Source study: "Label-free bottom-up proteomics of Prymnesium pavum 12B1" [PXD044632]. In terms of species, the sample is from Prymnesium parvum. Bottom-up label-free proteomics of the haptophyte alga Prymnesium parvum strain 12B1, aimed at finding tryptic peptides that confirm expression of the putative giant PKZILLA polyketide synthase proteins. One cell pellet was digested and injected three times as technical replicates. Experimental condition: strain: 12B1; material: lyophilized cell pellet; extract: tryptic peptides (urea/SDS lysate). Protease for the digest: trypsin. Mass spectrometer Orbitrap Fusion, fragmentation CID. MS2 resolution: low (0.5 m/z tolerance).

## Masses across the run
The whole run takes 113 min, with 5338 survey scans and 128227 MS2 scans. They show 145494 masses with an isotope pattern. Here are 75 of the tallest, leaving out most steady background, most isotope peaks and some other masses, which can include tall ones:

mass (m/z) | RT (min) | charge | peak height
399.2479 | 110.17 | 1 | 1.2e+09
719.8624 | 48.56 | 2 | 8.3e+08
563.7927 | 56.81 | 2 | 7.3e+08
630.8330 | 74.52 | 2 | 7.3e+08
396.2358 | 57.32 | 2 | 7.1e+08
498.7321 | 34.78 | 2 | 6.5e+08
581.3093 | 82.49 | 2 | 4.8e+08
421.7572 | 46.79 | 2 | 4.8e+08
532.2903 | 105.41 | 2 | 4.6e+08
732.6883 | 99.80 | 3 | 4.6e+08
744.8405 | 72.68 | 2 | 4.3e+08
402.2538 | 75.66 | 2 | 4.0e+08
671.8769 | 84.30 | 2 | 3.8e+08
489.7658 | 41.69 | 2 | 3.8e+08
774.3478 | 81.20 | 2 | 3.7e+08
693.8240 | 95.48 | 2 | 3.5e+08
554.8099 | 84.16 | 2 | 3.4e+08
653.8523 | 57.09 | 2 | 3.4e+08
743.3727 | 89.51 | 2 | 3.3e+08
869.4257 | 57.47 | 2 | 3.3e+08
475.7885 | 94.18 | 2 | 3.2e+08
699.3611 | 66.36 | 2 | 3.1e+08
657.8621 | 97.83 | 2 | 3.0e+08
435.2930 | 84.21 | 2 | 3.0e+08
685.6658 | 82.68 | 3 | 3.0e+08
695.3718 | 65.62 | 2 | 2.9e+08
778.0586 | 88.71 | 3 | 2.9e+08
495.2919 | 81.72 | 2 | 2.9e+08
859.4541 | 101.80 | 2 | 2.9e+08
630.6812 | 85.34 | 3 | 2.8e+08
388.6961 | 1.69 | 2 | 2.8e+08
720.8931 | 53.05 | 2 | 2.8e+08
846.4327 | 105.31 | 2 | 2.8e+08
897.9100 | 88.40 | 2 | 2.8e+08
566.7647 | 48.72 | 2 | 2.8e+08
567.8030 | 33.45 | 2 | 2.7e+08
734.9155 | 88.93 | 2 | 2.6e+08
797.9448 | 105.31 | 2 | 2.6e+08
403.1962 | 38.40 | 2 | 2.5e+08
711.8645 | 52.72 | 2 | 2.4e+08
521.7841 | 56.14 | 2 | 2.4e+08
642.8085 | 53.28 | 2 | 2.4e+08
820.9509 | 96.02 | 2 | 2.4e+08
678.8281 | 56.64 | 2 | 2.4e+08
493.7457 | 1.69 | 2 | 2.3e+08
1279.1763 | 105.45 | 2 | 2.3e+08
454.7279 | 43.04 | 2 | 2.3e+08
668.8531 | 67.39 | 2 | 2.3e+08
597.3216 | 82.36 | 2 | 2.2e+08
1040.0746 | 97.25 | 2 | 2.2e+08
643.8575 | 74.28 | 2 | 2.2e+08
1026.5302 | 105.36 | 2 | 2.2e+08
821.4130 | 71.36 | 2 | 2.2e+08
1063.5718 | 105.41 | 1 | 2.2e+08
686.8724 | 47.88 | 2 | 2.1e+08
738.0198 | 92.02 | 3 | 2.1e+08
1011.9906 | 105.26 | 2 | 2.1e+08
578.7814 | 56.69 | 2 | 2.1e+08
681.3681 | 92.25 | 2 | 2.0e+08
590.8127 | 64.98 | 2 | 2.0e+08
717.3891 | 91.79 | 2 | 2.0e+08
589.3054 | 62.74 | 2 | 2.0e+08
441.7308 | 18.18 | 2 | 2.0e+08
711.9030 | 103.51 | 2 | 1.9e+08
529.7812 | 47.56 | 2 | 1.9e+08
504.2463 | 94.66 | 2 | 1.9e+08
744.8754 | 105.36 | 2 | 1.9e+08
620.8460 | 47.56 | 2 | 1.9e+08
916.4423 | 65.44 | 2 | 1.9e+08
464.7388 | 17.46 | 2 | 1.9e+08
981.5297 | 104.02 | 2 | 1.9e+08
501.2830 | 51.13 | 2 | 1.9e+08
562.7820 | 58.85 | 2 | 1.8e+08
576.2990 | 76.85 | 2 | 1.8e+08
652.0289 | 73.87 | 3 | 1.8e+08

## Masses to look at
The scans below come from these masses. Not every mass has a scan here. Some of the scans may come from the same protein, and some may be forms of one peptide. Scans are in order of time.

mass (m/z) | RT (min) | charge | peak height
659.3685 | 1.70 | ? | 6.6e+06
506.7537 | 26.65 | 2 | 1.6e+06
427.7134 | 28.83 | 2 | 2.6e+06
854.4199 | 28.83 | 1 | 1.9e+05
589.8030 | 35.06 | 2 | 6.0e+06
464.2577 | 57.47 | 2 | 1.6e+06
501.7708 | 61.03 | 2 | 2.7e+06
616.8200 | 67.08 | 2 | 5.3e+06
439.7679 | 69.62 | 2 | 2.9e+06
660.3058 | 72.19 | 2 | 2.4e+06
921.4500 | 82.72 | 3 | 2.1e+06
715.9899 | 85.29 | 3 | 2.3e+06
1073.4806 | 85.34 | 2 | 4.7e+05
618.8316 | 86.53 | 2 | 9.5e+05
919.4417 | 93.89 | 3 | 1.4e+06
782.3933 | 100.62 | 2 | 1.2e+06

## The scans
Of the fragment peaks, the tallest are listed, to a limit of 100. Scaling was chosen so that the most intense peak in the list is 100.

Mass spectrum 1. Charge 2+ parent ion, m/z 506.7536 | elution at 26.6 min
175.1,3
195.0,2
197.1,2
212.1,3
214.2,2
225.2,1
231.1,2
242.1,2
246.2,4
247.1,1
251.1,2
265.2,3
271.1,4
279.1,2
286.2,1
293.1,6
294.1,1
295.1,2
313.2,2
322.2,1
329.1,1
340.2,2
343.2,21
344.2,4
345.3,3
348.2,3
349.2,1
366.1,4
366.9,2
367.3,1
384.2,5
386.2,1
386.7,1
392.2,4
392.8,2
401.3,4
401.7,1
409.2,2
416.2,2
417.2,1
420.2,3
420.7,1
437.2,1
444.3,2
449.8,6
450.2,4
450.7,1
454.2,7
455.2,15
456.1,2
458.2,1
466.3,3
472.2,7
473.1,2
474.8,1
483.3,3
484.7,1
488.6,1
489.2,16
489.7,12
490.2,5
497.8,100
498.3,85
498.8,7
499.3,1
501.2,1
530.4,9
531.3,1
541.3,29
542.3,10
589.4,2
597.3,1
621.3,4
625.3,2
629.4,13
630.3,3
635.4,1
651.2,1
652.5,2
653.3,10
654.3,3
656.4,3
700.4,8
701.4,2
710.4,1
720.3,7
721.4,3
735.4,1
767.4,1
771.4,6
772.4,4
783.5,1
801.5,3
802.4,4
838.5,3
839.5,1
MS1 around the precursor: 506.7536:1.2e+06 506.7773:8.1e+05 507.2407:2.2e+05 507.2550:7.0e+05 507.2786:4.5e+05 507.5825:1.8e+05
Proposed sequence: QLDDPTPAR (almost certain)
Peak identities: 175.1 y1; 246.2 y2; 343.2 y3; 541.3 y5; 656.4 y6; 771.4 y7; 242.1 b2; 472.2 b4; 838.5 b8; 454.2 b4-H2O; 455.2 b4-NH3; 653.3 b6-NH3; 214.2 a2; 497.8 p-H2O++; 456.1 b4-NH3 13C; 473.1 b4 13C; 542.3 y5 13C; 654.3 b6-NH3 13C; 772.4 y7 13C; 839.5 b8 13C

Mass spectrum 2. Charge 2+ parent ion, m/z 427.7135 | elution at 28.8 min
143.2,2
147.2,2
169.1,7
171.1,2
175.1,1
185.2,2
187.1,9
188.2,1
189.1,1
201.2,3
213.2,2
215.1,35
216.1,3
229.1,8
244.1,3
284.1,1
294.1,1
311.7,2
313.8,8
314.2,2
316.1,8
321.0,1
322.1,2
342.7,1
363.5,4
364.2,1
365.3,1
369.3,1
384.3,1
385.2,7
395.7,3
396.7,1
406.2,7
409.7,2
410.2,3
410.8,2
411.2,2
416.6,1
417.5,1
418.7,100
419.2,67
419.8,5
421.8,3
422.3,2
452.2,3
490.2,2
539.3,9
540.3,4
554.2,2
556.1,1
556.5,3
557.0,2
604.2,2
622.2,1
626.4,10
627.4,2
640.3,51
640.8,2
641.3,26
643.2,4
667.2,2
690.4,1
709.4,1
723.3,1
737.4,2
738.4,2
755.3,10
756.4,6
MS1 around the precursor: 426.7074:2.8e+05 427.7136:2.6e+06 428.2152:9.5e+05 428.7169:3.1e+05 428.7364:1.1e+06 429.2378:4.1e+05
Proposed sequence: VDTSSAFK (almost certain)
Peak identities: 452.2 y4; 539.3 y5; 640.3 y6; 755.3 y7; 215.1 b2; 316.1 b3; 385.2 b4-H2O; 187.1 a2; 418.7 p-H2O++; 540.3 y5 13C; 756.4 y7 13C

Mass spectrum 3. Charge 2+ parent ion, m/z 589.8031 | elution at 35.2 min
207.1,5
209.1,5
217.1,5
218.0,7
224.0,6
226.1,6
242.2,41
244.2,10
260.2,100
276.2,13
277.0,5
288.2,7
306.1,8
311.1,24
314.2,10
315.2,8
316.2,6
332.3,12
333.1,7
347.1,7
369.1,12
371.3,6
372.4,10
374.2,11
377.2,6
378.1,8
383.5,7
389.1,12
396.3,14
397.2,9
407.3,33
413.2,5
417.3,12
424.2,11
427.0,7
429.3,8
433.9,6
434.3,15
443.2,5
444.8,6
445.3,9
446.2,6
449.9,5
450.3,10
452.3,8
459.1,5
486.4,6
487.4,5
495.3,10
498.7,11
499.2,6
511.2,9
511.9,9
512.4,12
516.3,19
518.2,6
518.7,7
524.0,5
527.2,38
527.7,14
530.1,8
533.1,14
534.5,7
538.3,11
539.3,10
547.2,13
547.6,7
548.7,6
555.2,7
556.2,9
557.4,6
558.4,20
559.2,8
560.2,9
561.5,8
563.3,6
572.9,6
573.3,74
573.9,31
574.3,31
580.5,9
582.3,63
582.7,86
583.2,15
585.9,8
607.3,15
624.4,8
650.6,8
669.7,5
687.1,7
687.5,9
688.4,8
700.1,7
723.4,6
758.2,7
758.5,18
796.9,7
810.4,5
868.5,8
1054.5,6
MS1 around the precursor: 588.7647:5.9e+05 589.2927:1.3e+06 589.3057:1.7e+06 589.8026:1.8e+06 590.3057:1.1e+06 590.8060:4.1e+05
Proposed sequence: SEEVAFVELR (less likely)
Peak identities: 288.2 y2; 332.3 y5++; 217.1 b2; 445.3 b4; 516.3 y4 or b5

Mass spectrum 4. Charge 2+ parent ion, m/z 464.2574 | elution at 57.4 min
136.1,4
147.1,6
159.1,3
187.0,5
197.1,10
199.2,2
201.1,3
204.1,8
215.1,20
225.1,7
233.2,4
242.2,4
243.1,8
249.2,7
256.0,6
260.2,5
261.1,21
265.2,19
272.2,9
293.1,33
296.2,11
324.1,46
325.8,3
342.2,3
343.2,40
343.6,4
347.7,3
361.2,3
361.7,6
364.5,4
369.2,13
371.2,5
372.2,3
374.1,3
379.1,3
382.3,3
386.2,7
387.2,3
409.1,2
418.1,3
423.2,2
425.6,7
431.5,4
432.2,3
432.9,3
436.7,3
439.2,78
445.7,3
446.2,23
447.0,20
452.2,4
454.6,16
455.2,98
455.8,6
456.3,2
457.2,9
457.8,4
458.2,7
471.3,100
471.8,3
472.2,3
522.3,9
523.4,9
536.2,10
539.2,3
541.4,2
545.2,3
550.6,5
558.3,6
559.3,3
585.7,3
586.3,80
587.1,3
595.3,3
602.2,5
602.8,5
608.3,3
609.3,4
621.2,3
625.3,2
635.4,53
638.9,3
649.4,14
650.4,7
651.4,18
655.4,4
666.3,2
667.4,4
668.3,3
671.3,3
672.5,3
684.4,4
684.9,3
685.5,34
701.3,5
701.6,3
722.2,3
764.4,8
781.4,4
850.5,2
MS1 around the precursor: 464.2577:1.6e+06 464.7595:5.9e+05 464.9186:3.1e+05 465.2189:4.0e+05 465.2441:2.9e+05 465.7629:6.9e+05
Proposed sequence: EIVDPLGGK (almost certain)
Peak identities: 147.1 y1; 204.1 y2; 261.1 y3; 471.3 y5; 586.3 y6; 685.5 y7; 343.2 y7++; 243.1 b2; 342.2 b3; 457.2 b4; 225.1 b2-H2O; 324.1 b3-H2O; 439.2 b4-H2O; 536.2 b5-H2O; 649.4 b6-H2O; 215.1 a2; 455.2 p-H2O++; 650.4 b6-H2O 13C

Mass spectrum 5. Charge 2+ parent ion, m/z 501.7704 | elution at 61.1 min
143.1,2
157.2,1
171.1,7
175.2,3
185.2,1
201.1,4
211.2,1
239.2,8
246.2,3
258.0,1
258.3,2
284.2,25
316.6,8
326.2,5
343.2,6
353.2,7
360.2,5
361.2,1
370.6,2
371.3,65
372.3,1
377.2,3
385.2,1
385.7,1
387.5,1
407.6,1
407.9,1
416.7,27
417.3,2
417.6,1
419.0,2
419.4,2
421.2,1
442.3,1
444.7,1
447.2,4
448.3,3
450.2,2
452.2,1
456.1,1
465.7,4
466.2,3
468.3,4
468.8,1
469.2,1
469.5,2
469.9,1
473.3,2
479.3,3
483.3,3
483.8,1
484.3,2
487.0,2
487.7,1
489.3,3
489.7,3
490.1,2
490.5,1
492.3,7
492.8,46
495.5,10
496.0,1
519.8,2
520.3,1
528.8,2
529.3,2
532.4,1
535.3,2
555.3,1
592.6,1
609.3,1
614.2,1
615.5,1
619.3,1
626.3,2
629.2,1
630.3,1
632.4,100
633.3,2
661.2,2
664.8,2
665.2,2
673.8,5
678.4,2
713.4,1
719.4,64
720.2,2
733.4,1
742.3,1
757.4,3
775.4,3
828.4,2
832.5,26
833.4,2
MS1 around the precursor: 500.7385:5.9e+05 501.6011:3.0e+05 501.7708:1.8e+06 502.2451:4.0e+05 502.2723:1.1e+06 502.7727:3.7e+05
Proposed sequence: GLLSPSAMAR (almost certain)
Peak identities: 175.2 y1; 246.2 y2; 377.2 y3; 448.3 y4; 535.3 y5; 632.4 y6; 316.6 y6++; 719.4 y7; 832.5 y8; 416.7 y8++; 171.1 b2; 284.2 b3; 371.3 b4; 468.3 b5; 626.3 b7; 757.4 b8; 828.4 b9; 353.2 b4-H2O; 343.2 a4; 492.8 p-H2O++; 372.3 b4 13C; 633.3 y6 13C; 833.4 y8 13C

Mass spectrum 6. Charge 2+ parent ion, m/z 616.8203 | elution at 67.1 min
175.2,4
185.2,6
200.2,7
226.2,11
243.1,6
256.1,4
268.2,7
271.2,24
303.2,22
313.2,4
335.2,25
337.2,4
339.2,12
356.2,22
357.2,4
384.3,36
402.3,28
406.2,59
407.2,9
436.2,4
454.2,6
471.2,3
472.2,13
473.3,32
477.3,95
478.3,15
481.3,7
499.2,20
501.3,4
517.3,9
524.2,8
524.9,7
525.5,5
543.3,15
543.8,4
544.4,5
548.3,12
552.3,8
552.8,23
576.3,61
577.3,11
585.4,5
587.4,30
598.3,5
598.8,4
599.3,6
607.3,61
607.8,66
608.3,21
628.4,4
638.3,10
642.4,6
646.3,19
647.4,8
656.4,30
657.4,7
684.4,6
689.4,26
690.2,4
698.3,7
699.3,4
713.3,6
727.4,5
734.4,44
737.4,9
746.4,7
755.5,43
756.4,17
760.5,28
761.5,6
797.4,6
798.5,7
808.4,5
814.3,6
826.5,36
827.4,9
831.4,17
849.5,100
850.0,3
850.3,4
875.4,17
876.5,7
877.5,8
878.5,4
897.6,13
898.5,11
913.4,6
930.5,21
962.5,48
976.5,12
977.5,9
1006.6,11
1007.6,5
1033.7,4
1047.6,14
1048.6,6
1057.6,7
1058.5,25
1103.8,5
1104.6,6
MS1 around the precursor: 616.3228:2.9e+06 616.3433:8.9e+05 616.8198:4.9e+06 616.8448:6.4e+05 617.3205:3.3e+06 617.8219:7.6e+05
Proposed sequence: GAAALDFNAVQR (almost certain)
Peak identities: 175.2 y1; 303.2 y2; 402.3 y3; 473.3 y4; 587.4 y5; 734.4 y6; 849.5 y7; 962.5 y8; 1033.7 y9; 517.3 y9++; 1104.6 y10; 552.8 y10++; 200.2 b3; 271.2 b4; 384.3 b5; 499.2 b6; 646.3 b7; 760.5 b8; 831.4 b9; 930.5 b10; 1058.5 b11; 481.3 b6-H2O; 628.4 b7-H2O; 814.3 b9-NH3; 913.4 b10-NH3; 243.1 a4; 356.2 a5; 607.8 p-H2O++; 647.4 b7 13C; 761.5 b8 13C

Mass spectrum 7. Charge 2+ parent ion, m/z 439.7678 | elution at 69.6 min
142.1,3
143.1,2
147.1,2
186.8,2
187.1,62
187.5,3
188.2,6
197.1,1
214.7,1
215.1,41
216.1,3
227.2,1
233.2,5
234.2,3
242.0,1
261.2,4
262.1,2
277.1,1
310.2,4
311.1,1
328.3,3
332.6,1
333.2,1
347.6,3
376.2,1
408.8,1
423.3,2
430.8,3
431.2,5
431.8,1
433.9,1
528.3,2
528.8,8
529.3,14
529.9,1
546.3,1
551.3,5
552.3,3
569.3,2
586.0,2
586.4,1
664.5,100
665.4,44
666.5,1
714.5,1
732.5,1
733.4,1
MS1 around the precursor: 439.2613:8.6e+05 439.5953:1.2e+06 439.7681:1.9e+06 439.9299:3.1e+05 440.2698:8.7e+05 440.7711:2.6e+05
Proposed sequence: TILQLYK (almost certain)
Peak identities: 147.1 y1; 664.5 y5; 215.1 b2; 328.3 b3; 569.3 b5; 187.1 a2; 430.8 p-H2O++; 665.4 y5 13C

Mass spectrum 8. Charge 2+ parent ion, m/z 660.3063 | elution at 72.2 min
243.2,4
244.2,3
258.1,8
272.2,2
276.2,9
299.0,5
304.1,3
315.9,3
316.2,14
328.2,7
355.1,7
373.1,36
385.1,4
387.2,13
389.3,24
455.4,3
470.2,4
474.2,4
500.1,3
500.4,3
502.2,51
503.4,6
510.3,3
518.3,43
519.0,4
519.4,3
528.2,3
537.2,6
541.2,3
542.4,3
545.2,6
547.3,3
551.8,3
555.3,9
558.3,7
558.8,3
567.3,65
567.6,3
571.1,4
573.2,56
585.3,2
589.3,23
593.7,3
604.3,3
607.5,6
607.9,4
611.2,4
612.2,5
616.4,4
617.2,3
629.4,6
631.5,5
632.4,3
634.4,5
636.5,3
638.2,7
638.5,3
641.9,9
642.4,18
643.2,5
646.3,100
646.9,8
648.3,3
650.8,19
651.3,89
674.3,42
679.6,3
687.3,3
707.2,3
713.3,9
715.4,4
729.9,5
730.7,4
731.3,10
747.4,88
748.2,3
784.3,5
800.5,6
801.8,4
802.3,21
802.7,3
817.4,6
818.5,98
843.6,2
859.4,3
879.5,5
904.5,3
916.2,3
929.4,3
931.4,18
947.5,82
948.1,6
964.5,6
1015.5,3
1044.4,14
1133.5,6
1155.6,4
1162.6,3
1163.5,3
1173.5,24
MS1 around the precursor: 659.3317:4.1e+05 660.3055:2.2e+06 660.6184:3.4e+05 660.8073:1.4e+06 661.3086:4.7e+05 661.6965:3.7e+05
Proposed sequence: DAWEATGAELEK (almost certain)
Peak identities: 276.2 y2; 389.3 y3; 518.3 y4; 589.3 y5; 646.3 y6; 747.4 y7; 818.5 y8; 947.5 y9; 1133.5 y10; 567.3 y10++; 373.1 b3; 502.2 b4; 573.2 b5; 674.3 b6; 731.3 b7; 802.3 b8; 931.4 b9; 1044.4 b10; 1173.5 b11; 258.1 y2-H2O; 629.4 y6-NH3; 800.5 y8-H2O; 355.1 b3-H2O; 555.3 b5-H2O; 713.3 b7-H2O; 784.3 b8-H2O; 1155.6 b11-H2O; 651.3 p-H2O++; 503.4 b4 13C

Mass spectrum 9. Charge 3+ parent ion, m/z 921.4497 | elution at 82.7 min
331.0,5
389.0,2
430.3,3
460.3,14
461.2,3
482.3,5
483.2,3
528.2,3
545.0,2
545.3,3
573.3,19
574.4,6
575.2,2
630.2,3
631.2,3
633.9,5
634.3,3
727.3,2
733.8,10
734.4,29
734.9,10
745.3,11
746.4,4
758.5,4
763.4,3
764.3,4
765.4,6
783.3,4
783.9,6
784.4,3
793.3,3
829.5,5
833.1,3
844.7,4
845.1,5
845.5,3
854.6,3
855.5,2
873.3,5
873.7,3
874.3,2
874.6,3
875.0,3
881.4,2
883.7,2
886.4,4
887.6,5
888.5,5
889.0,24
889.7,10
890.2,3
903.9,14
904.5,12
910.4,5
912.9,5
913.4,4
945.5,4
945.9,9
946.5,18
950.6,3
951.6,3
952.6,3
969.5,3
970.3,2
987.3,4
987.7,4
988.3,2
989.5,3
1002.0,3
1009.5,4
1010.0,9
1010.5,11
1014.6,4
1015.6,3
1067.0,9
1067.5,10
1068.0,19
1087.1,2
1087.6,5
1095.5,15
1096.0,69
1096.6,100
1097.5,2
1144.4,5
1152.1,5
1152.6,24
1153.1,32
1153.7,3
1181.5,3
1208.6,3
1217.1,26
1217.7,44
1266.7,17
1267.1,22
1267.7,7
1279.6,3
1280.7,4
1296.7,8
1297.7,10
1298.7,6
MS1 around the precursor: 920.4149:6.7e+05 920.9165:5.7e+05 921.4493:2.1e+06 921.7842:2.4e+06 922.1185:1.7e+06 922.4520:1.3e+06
Proposed sequence: AC[Carbamidomethyl]VELGDQNPIVSIHDQGAGGNGNVLK (almost certain)
Peak identities: 758.5 y8; 829.5 y9; 886.4 y10; 1014.6 y11; 1266.7 y13; 734.4 y15++; 945.9 y19++; 1010.0 y20++; 1067.0 y21++; 1096.0 y22++; 331.0 b3; 460.3 b4; 573.3 b5; 630.2 b6; 745.3 b7; 873.3 b8; 987.3 b9; 1296.7 b12; 461.2 b4 13C; 574.4 b5 13C; 746.4 b7 13C; 1015.6 y11 13C

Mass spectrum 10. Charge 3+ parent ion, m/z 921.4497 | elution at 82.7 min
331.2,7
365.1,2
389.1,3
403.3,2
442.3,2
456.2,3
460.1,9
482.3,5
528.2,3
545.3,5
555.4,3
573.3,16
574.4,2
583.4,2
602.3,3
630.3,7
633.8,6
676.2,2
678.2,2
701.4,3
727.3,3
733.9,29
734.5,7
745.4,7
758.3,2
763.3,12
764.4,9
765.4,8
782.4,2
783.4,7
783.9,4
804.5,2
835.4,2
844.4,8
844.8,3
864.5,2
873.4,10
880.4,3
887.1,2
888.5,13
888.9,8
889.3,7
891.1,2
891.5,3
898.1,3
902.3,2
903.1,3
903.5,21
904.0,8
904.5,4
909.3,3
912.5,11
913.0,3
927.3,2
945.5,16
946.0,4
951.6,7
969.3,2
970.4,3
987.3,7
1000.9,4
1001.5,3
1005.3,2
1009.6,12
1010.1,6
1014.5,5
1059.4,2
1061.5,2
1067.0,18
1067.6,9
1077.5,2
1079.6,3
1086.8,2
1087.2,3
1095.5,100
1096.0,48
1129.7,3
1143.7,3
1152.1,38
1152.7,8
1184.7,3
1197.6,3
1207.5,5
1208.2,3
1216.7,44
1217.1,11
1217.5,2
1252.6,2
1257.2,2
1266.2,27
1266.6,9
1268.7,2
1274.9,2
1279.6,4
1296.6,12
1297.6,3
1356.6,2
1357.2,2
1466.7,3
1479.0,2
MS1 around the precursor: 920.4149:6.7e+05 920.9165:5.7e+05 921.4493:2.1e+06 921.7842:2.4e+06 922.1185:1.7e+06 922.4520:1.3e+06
The same precursor as scan 9 and at about the same time. Shared peaks include that scan's b12, y8, y11, y13, y15++, y19++, y20++ and y21++.
Proposed sequence: AC[Carbamidomethyl]VELGDQNPIVSIHDQGAGGNGNVLK (almost certain)
Peak identities: 701.4 y7; 758.3 y8; 1014.5 y11; 1129.7 y12; 1266.6 y13; 633.8 y13++; 1466.7 y15; 733.9 y15++; 783.4 y16++; 888.5 y18++; 945.5 y19++; 1009.6 y20++; 1067.0 y21++; 1095.5 y22++; 1152.1 y23++; 1216.7 y24++; 1266.2 y25++; 331.2 b3; 460.1 b4; 573.3 b5; 630.3 b6; 745.4 b7; 873.4 b8; 987.3 b9; 1197.6 b11; 1296.6 b12; 727.3 b7-H2O; 970.4 b9-NH3; 574.4 b5 13C; 1297.6 b12 13C

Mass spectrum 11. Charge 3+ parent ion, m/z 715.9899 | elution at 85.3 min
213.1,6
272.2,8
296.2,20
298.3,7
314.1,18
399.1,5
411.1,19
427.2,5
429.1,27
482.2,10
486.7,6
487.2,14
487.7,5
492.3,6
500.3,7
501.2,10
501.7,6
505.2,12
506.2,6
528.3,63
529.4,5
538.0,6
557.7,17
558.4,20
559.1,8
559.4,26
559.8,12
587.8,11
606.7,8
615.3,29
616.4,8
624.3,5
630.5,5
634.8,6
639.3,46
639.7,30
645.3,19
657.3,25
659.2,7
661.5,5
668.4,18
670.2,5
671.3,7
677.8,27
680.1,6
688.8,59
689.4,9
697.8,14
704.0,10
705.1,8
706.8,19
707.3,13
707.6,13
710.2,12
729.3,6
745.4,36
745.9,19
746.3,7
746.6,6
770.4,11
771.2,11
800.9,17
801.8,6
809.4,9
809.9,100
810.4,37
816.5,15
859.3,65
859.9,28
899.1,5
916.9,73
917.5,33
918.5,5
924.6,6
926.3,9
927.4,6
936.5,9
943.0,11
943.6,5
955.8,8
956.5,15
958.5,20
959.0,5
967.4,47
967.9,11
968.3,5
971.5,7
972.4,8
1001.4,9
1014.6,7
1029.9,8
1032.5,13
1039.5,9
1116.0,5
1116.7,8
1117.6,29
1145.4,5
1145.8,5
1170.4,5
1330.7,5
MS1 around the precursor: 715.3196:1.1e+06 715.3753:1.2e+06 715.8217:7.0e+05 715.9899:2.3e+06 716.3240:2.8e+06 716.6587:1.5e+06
Proposed sequence: DPTDVELFDIGQSNSEHSR (almost certain)
Peak identities: 615.3 y5; 729.3 y6; 816.5 y7; 1001.4 y9; 501.2 y9++; 557.7 y10++; 688.8 y12++; 745.4 y13++; 859.3 y15++; 916.9 y16++; 967.4 y17++; 645.3 y17+++; 677.8 y18+++; 213.1 b2; 314.1 b3; 429.1 b4; 657.3 b6; 770.4 b7; 917.5 b8; 1032.5 b9; 1330.7 b12; 943.0 b17++; 958.5 y17-H2O++; 296.2 b3-H2O; 639.3 b6-H2O; 528.3 y4 or b5; 800.9 b15-H2O++ or y14-H2O++; 809.9 y14++ or b15++; 710.2 p-H2O+++; 616.4 y5 13C; 918.5 b8 13C

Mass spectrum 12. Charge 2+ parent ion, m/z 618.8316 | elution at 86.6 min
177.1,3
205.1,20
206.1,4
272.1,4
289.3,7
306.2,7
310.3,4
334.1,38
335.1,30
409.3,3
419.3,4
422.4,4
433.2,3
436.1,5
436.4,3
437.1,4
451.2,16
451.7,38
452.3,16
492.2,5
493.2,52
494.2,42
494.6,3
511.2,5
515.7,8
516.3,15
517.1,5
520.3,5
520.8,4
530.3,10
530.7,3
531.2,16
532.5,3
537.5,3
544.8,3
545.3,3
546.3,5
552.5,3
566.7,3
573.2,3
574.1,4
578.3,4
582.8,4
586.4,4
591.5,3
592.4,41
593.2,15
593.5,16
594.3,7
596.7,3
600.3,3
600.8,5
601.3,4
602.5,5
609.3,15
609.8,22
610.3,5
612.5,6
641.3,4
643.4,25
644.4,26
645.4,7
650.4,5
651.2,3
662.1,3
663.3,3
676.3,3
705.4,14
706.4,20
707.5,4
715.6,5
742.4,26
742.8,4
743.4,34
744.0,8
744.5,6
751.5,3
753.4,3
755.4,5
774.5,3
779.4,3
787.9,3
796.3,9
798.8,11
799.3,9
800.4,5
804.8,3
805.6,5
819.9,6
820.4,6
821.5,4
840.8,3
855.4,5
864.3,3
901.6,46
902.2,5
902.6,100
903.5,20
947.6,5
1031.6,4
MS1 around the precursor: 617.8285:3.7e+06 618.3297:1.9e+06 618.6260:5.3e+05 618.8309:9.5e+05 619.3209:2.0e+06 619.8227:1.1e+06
Proposed sequence: FGEPVIVGFNR as its M+2 isotope (almost certain)
Peak identities: 289.3 y2; 493.2 y4; 592.4 y5; 705.4 y6; 901.6 y8; 451.7 y8++; 205.1 b2; 334.1 b3; 530.3 b5; 643.4 b6; 742.4 b7; 799.3 b8; 177.1 a2; 306.2 a3; 593.2 y5 13C; 800.4 b8 13C

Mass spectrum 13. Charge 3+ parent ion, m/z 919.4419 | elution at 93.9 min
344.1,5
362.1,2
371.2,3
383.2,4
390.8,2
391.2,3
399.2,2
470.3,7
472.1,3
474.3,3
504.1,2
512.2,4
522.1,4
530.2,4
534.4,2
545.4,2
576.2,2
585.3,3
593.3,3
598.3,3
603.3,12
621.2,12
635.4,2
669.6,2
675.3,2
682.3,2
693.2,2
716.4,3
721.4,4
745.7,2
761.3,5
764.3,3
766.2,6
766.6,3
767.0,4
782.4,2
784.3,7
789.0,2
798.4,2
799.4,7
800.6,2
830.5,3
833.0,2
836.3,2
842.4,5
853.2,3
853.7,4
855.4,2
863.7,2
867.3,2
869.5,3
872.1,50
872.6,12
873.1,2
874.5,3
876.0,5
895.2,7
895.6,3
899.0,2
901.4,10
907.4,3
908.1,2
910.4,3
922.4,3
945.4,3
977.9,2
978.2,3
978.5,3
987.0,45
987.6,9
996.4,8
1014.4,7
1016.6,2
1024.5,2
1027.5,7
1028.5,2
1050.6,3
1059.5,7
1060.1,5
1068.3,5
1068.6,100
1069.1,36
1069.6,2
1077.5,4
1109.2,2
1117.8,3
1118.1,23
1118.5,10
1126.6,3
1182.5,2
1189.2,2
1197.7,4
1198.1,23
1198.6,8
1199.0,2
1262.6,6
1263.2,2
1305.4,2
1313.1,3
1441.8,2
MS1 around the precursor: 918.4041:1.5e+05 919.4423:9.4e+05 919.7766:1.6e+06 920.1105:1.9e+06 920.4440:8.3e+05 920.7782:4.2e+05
Proposed sequence: MTEC[Carbamidomethyl]VYETPLTSFAVNDEAKPVVR (almost certain)
Peak identities: 470.3 y4; 598.3 y5; 1027.5 y9; 1126.6 y10; 1197.7 y11; 716.4 y13++; 872.1 y16++; 987.0 y18++; 1068.6 y19++; 1118.1 y20++; 1198.1 y21++; 1262.6 y22++; 1313.1 y23++; 522.1 b4; 621.2 b5; 784.3 b6; 1014.4 b8; 344.1 b3-H2O; 504.1 b4-H2O; 603.3 b5-H2O; 996.4 b8-H2O; 1028.5 y9 13C

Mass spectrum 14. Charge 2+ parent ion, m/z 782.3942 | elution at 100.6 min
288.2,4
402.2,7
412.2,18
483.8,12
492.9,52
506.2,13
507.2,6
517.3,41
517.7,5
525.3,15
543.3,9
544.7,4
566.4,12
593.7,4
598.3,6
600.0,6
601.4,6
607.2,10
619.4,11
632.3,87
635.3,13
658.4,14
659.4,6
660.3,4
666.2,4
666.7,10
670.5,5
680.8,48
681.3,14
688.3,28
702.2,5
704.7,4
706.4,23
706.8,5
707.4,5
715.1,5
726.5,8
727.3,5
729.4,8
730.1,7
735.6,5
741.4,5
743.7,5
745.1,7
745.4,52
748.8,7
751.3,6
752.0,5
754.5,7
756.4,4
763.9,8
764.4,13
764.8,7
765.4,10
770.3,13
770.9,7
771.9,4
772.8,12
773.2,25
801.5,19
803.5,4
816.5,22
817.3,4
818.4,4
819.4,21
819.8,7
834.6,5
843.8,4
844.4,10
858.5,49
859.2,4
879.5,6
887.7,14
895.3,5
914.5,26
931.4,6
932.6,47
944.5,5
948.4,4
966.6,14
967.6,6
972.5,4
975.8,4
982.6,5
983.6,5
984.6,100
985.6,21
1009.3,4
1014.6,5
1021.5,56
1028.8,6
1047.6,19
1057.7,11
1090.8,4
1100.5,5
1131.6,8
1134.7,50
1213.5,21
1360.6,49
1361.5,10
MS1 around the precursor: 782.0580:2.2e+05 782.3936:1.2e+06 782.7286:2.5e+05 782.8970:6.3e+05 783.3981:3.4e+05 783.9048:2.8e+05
Proposed sequence: SADGVLYLIDPSEGK (almost certain)
Peak identities: 517.3 y5; 632.3 y6; 745.4 y7; 858.5 y8; 1021.5 y9; 1134.7 y10; 543.3 b6; 706.4 b7; 819.4 b8; 932.6 b9; 1047.6 b10; 1360.6 b13; 412.2 b5-H2O; 525.3 b6-H2O; 688.3 b7-H2O; 801.5 b8-H2O; 914.5 b9-H2O; 1213.5 b12-H2O; 1361.5 b13 13C

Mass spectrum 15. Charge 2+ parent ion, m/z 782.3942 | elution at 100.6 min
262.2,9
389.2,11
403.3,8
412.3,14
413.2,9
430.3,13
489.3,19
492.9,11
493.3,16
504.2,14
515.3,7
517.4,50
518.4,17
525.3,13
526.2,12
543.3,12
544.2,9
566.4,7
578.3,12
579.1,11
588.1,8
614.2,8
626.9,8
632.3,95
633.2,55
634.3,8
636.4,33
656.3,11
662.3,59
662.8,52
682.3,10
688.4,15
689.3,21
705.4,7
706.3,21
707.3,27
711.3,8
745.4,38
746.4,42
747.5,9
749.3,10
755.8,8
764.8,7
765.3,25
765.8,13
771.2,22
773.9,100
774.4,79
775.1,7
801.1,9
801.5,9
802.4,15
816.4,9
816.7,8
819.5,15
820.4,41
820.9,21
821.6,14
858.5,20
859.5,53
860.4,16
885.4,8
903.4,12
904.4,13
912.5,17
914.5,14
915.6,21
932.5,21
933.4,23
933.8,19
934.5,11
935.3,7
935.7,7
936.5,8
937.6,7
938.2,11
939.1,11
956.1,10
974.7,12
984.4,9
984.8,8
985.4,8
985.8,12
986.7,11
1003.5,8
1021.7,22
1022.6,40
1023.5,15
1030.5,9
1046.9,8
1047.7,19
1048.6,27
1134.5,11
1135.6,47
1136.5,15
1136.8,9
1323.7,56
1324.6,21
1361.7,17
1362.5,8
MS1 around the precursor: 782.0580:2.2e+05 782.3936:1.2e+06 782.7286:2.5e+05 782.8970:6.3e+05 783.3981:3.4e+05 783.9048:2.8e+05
Same precursor as scan 14 and at about the same time. Recurring here: that scan's b9, b10, y5, y6, y7, y8, y9 and y10.
Proposed sequence: SADGVLYLIDPSEGK (highly likely)
Peak identities: 517.4 y5; 632.3 y6; 745.4 y7; 858.5 y8; 1021.7 y9; 1134.5 y10; 430.3 b5; 543.3 b6; 819.5 b8; 932.5 b9; 1047.7 b10; 403.3 y4-NH3; 1003.5 y9-H2O; 412.3 b5-H2O; 525.3 b6-H2O; 688.4 b7-H2O; 801.5 b8-H2O; 914.5 b9-H2O; 515.3 a6; 518.4 y5 13C

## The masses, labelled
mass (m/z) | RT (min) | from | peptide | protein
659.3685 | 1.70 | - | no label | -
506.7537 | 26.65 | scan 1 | QLDDPTPAR | phosphoribosylformylglycinamidine synthase (A0AB34K323)
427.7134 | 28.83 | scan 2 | VDTSSAFK | phosphoribosylformylglycinamidine synthase (A0AB34K323)
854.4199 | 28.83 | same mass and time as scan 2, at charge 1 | VDTSSAFK | phosphoribosylformylglycinamidine synthase (A0AB34K323)
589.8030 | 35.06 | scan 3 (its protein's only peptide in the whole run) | SEEVAFVELR (only a guess) | C2 domain-containing protein (A0AB34JDQ0), if the peptide is right (rests on one peptide)
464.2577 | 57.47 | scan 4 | EIVDPLGGK | phosphoribosylformylglycinamidine synthase (A0AB34K323)
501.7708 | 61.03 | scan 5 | GLLSPSAMAR | phosphoribosylformylglycinamidine synthase (A0AB34K323)
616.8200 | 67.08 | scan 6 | GAAALDFNAVQR | phosphoribosylformylglycinamidine synthase (A0AB34K323)
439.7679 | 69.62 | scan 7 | TILQLYK | phosphoribosylformylglycinamidine synthase (A0AB34K323)
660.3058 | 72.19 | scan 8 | DAWEATGAELEK | phosphoribosylformylglycinamidine synthase (A0AB34K323)
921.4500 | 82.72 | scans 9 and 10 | AC[Carbamidomethyl]VELGDQNPIVSIHDQGAGGNGNVLK | phosphoribosylformylglycinamidine synthase (A0AB34K323)
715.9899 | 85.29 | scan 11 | DPTDVELFDIGQSNSEHSR | phosphoribosylformylglycinamidine synthase (A0AB34K323)
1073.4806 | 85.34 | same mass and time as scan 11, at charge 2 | DPTDVELFDIGQSNSEHSR | phosphoribosylformylglycinamidine synthase (A0AB34K323)
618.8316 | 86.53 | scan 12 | FGEPVIVGFNR as its M+2 isotope | phosphoribosylformylglycinamidine synthase (A0AB34K323)
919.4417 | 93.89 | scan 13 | MTEC[Carbamidomethyl]VYETPLTSFAVNDEAKPVVR | phosphoribosylformylglycinamidine synthase (A0AB34K323)
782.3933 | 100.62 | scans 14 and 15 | SADGVLYLIDPSEGK | phosphoribosylformylglycinamidine synthase (A0AB34K323)

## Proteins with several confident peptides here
- Scans 1, 2, 4, 5, 6, 7, 8, 9, 10, 11, 12, 13, 14 and 15: 12 peptides of phosphoribosylformylglycinamidine synthase (AB1Y20_008975, A0AB34K323). These scans cover residues 12-27, 154-177, 218-236, 296-303, 403-413, 483-494, 509-544, 725-734, 837-851 and 998-1009 of its 1318 residues.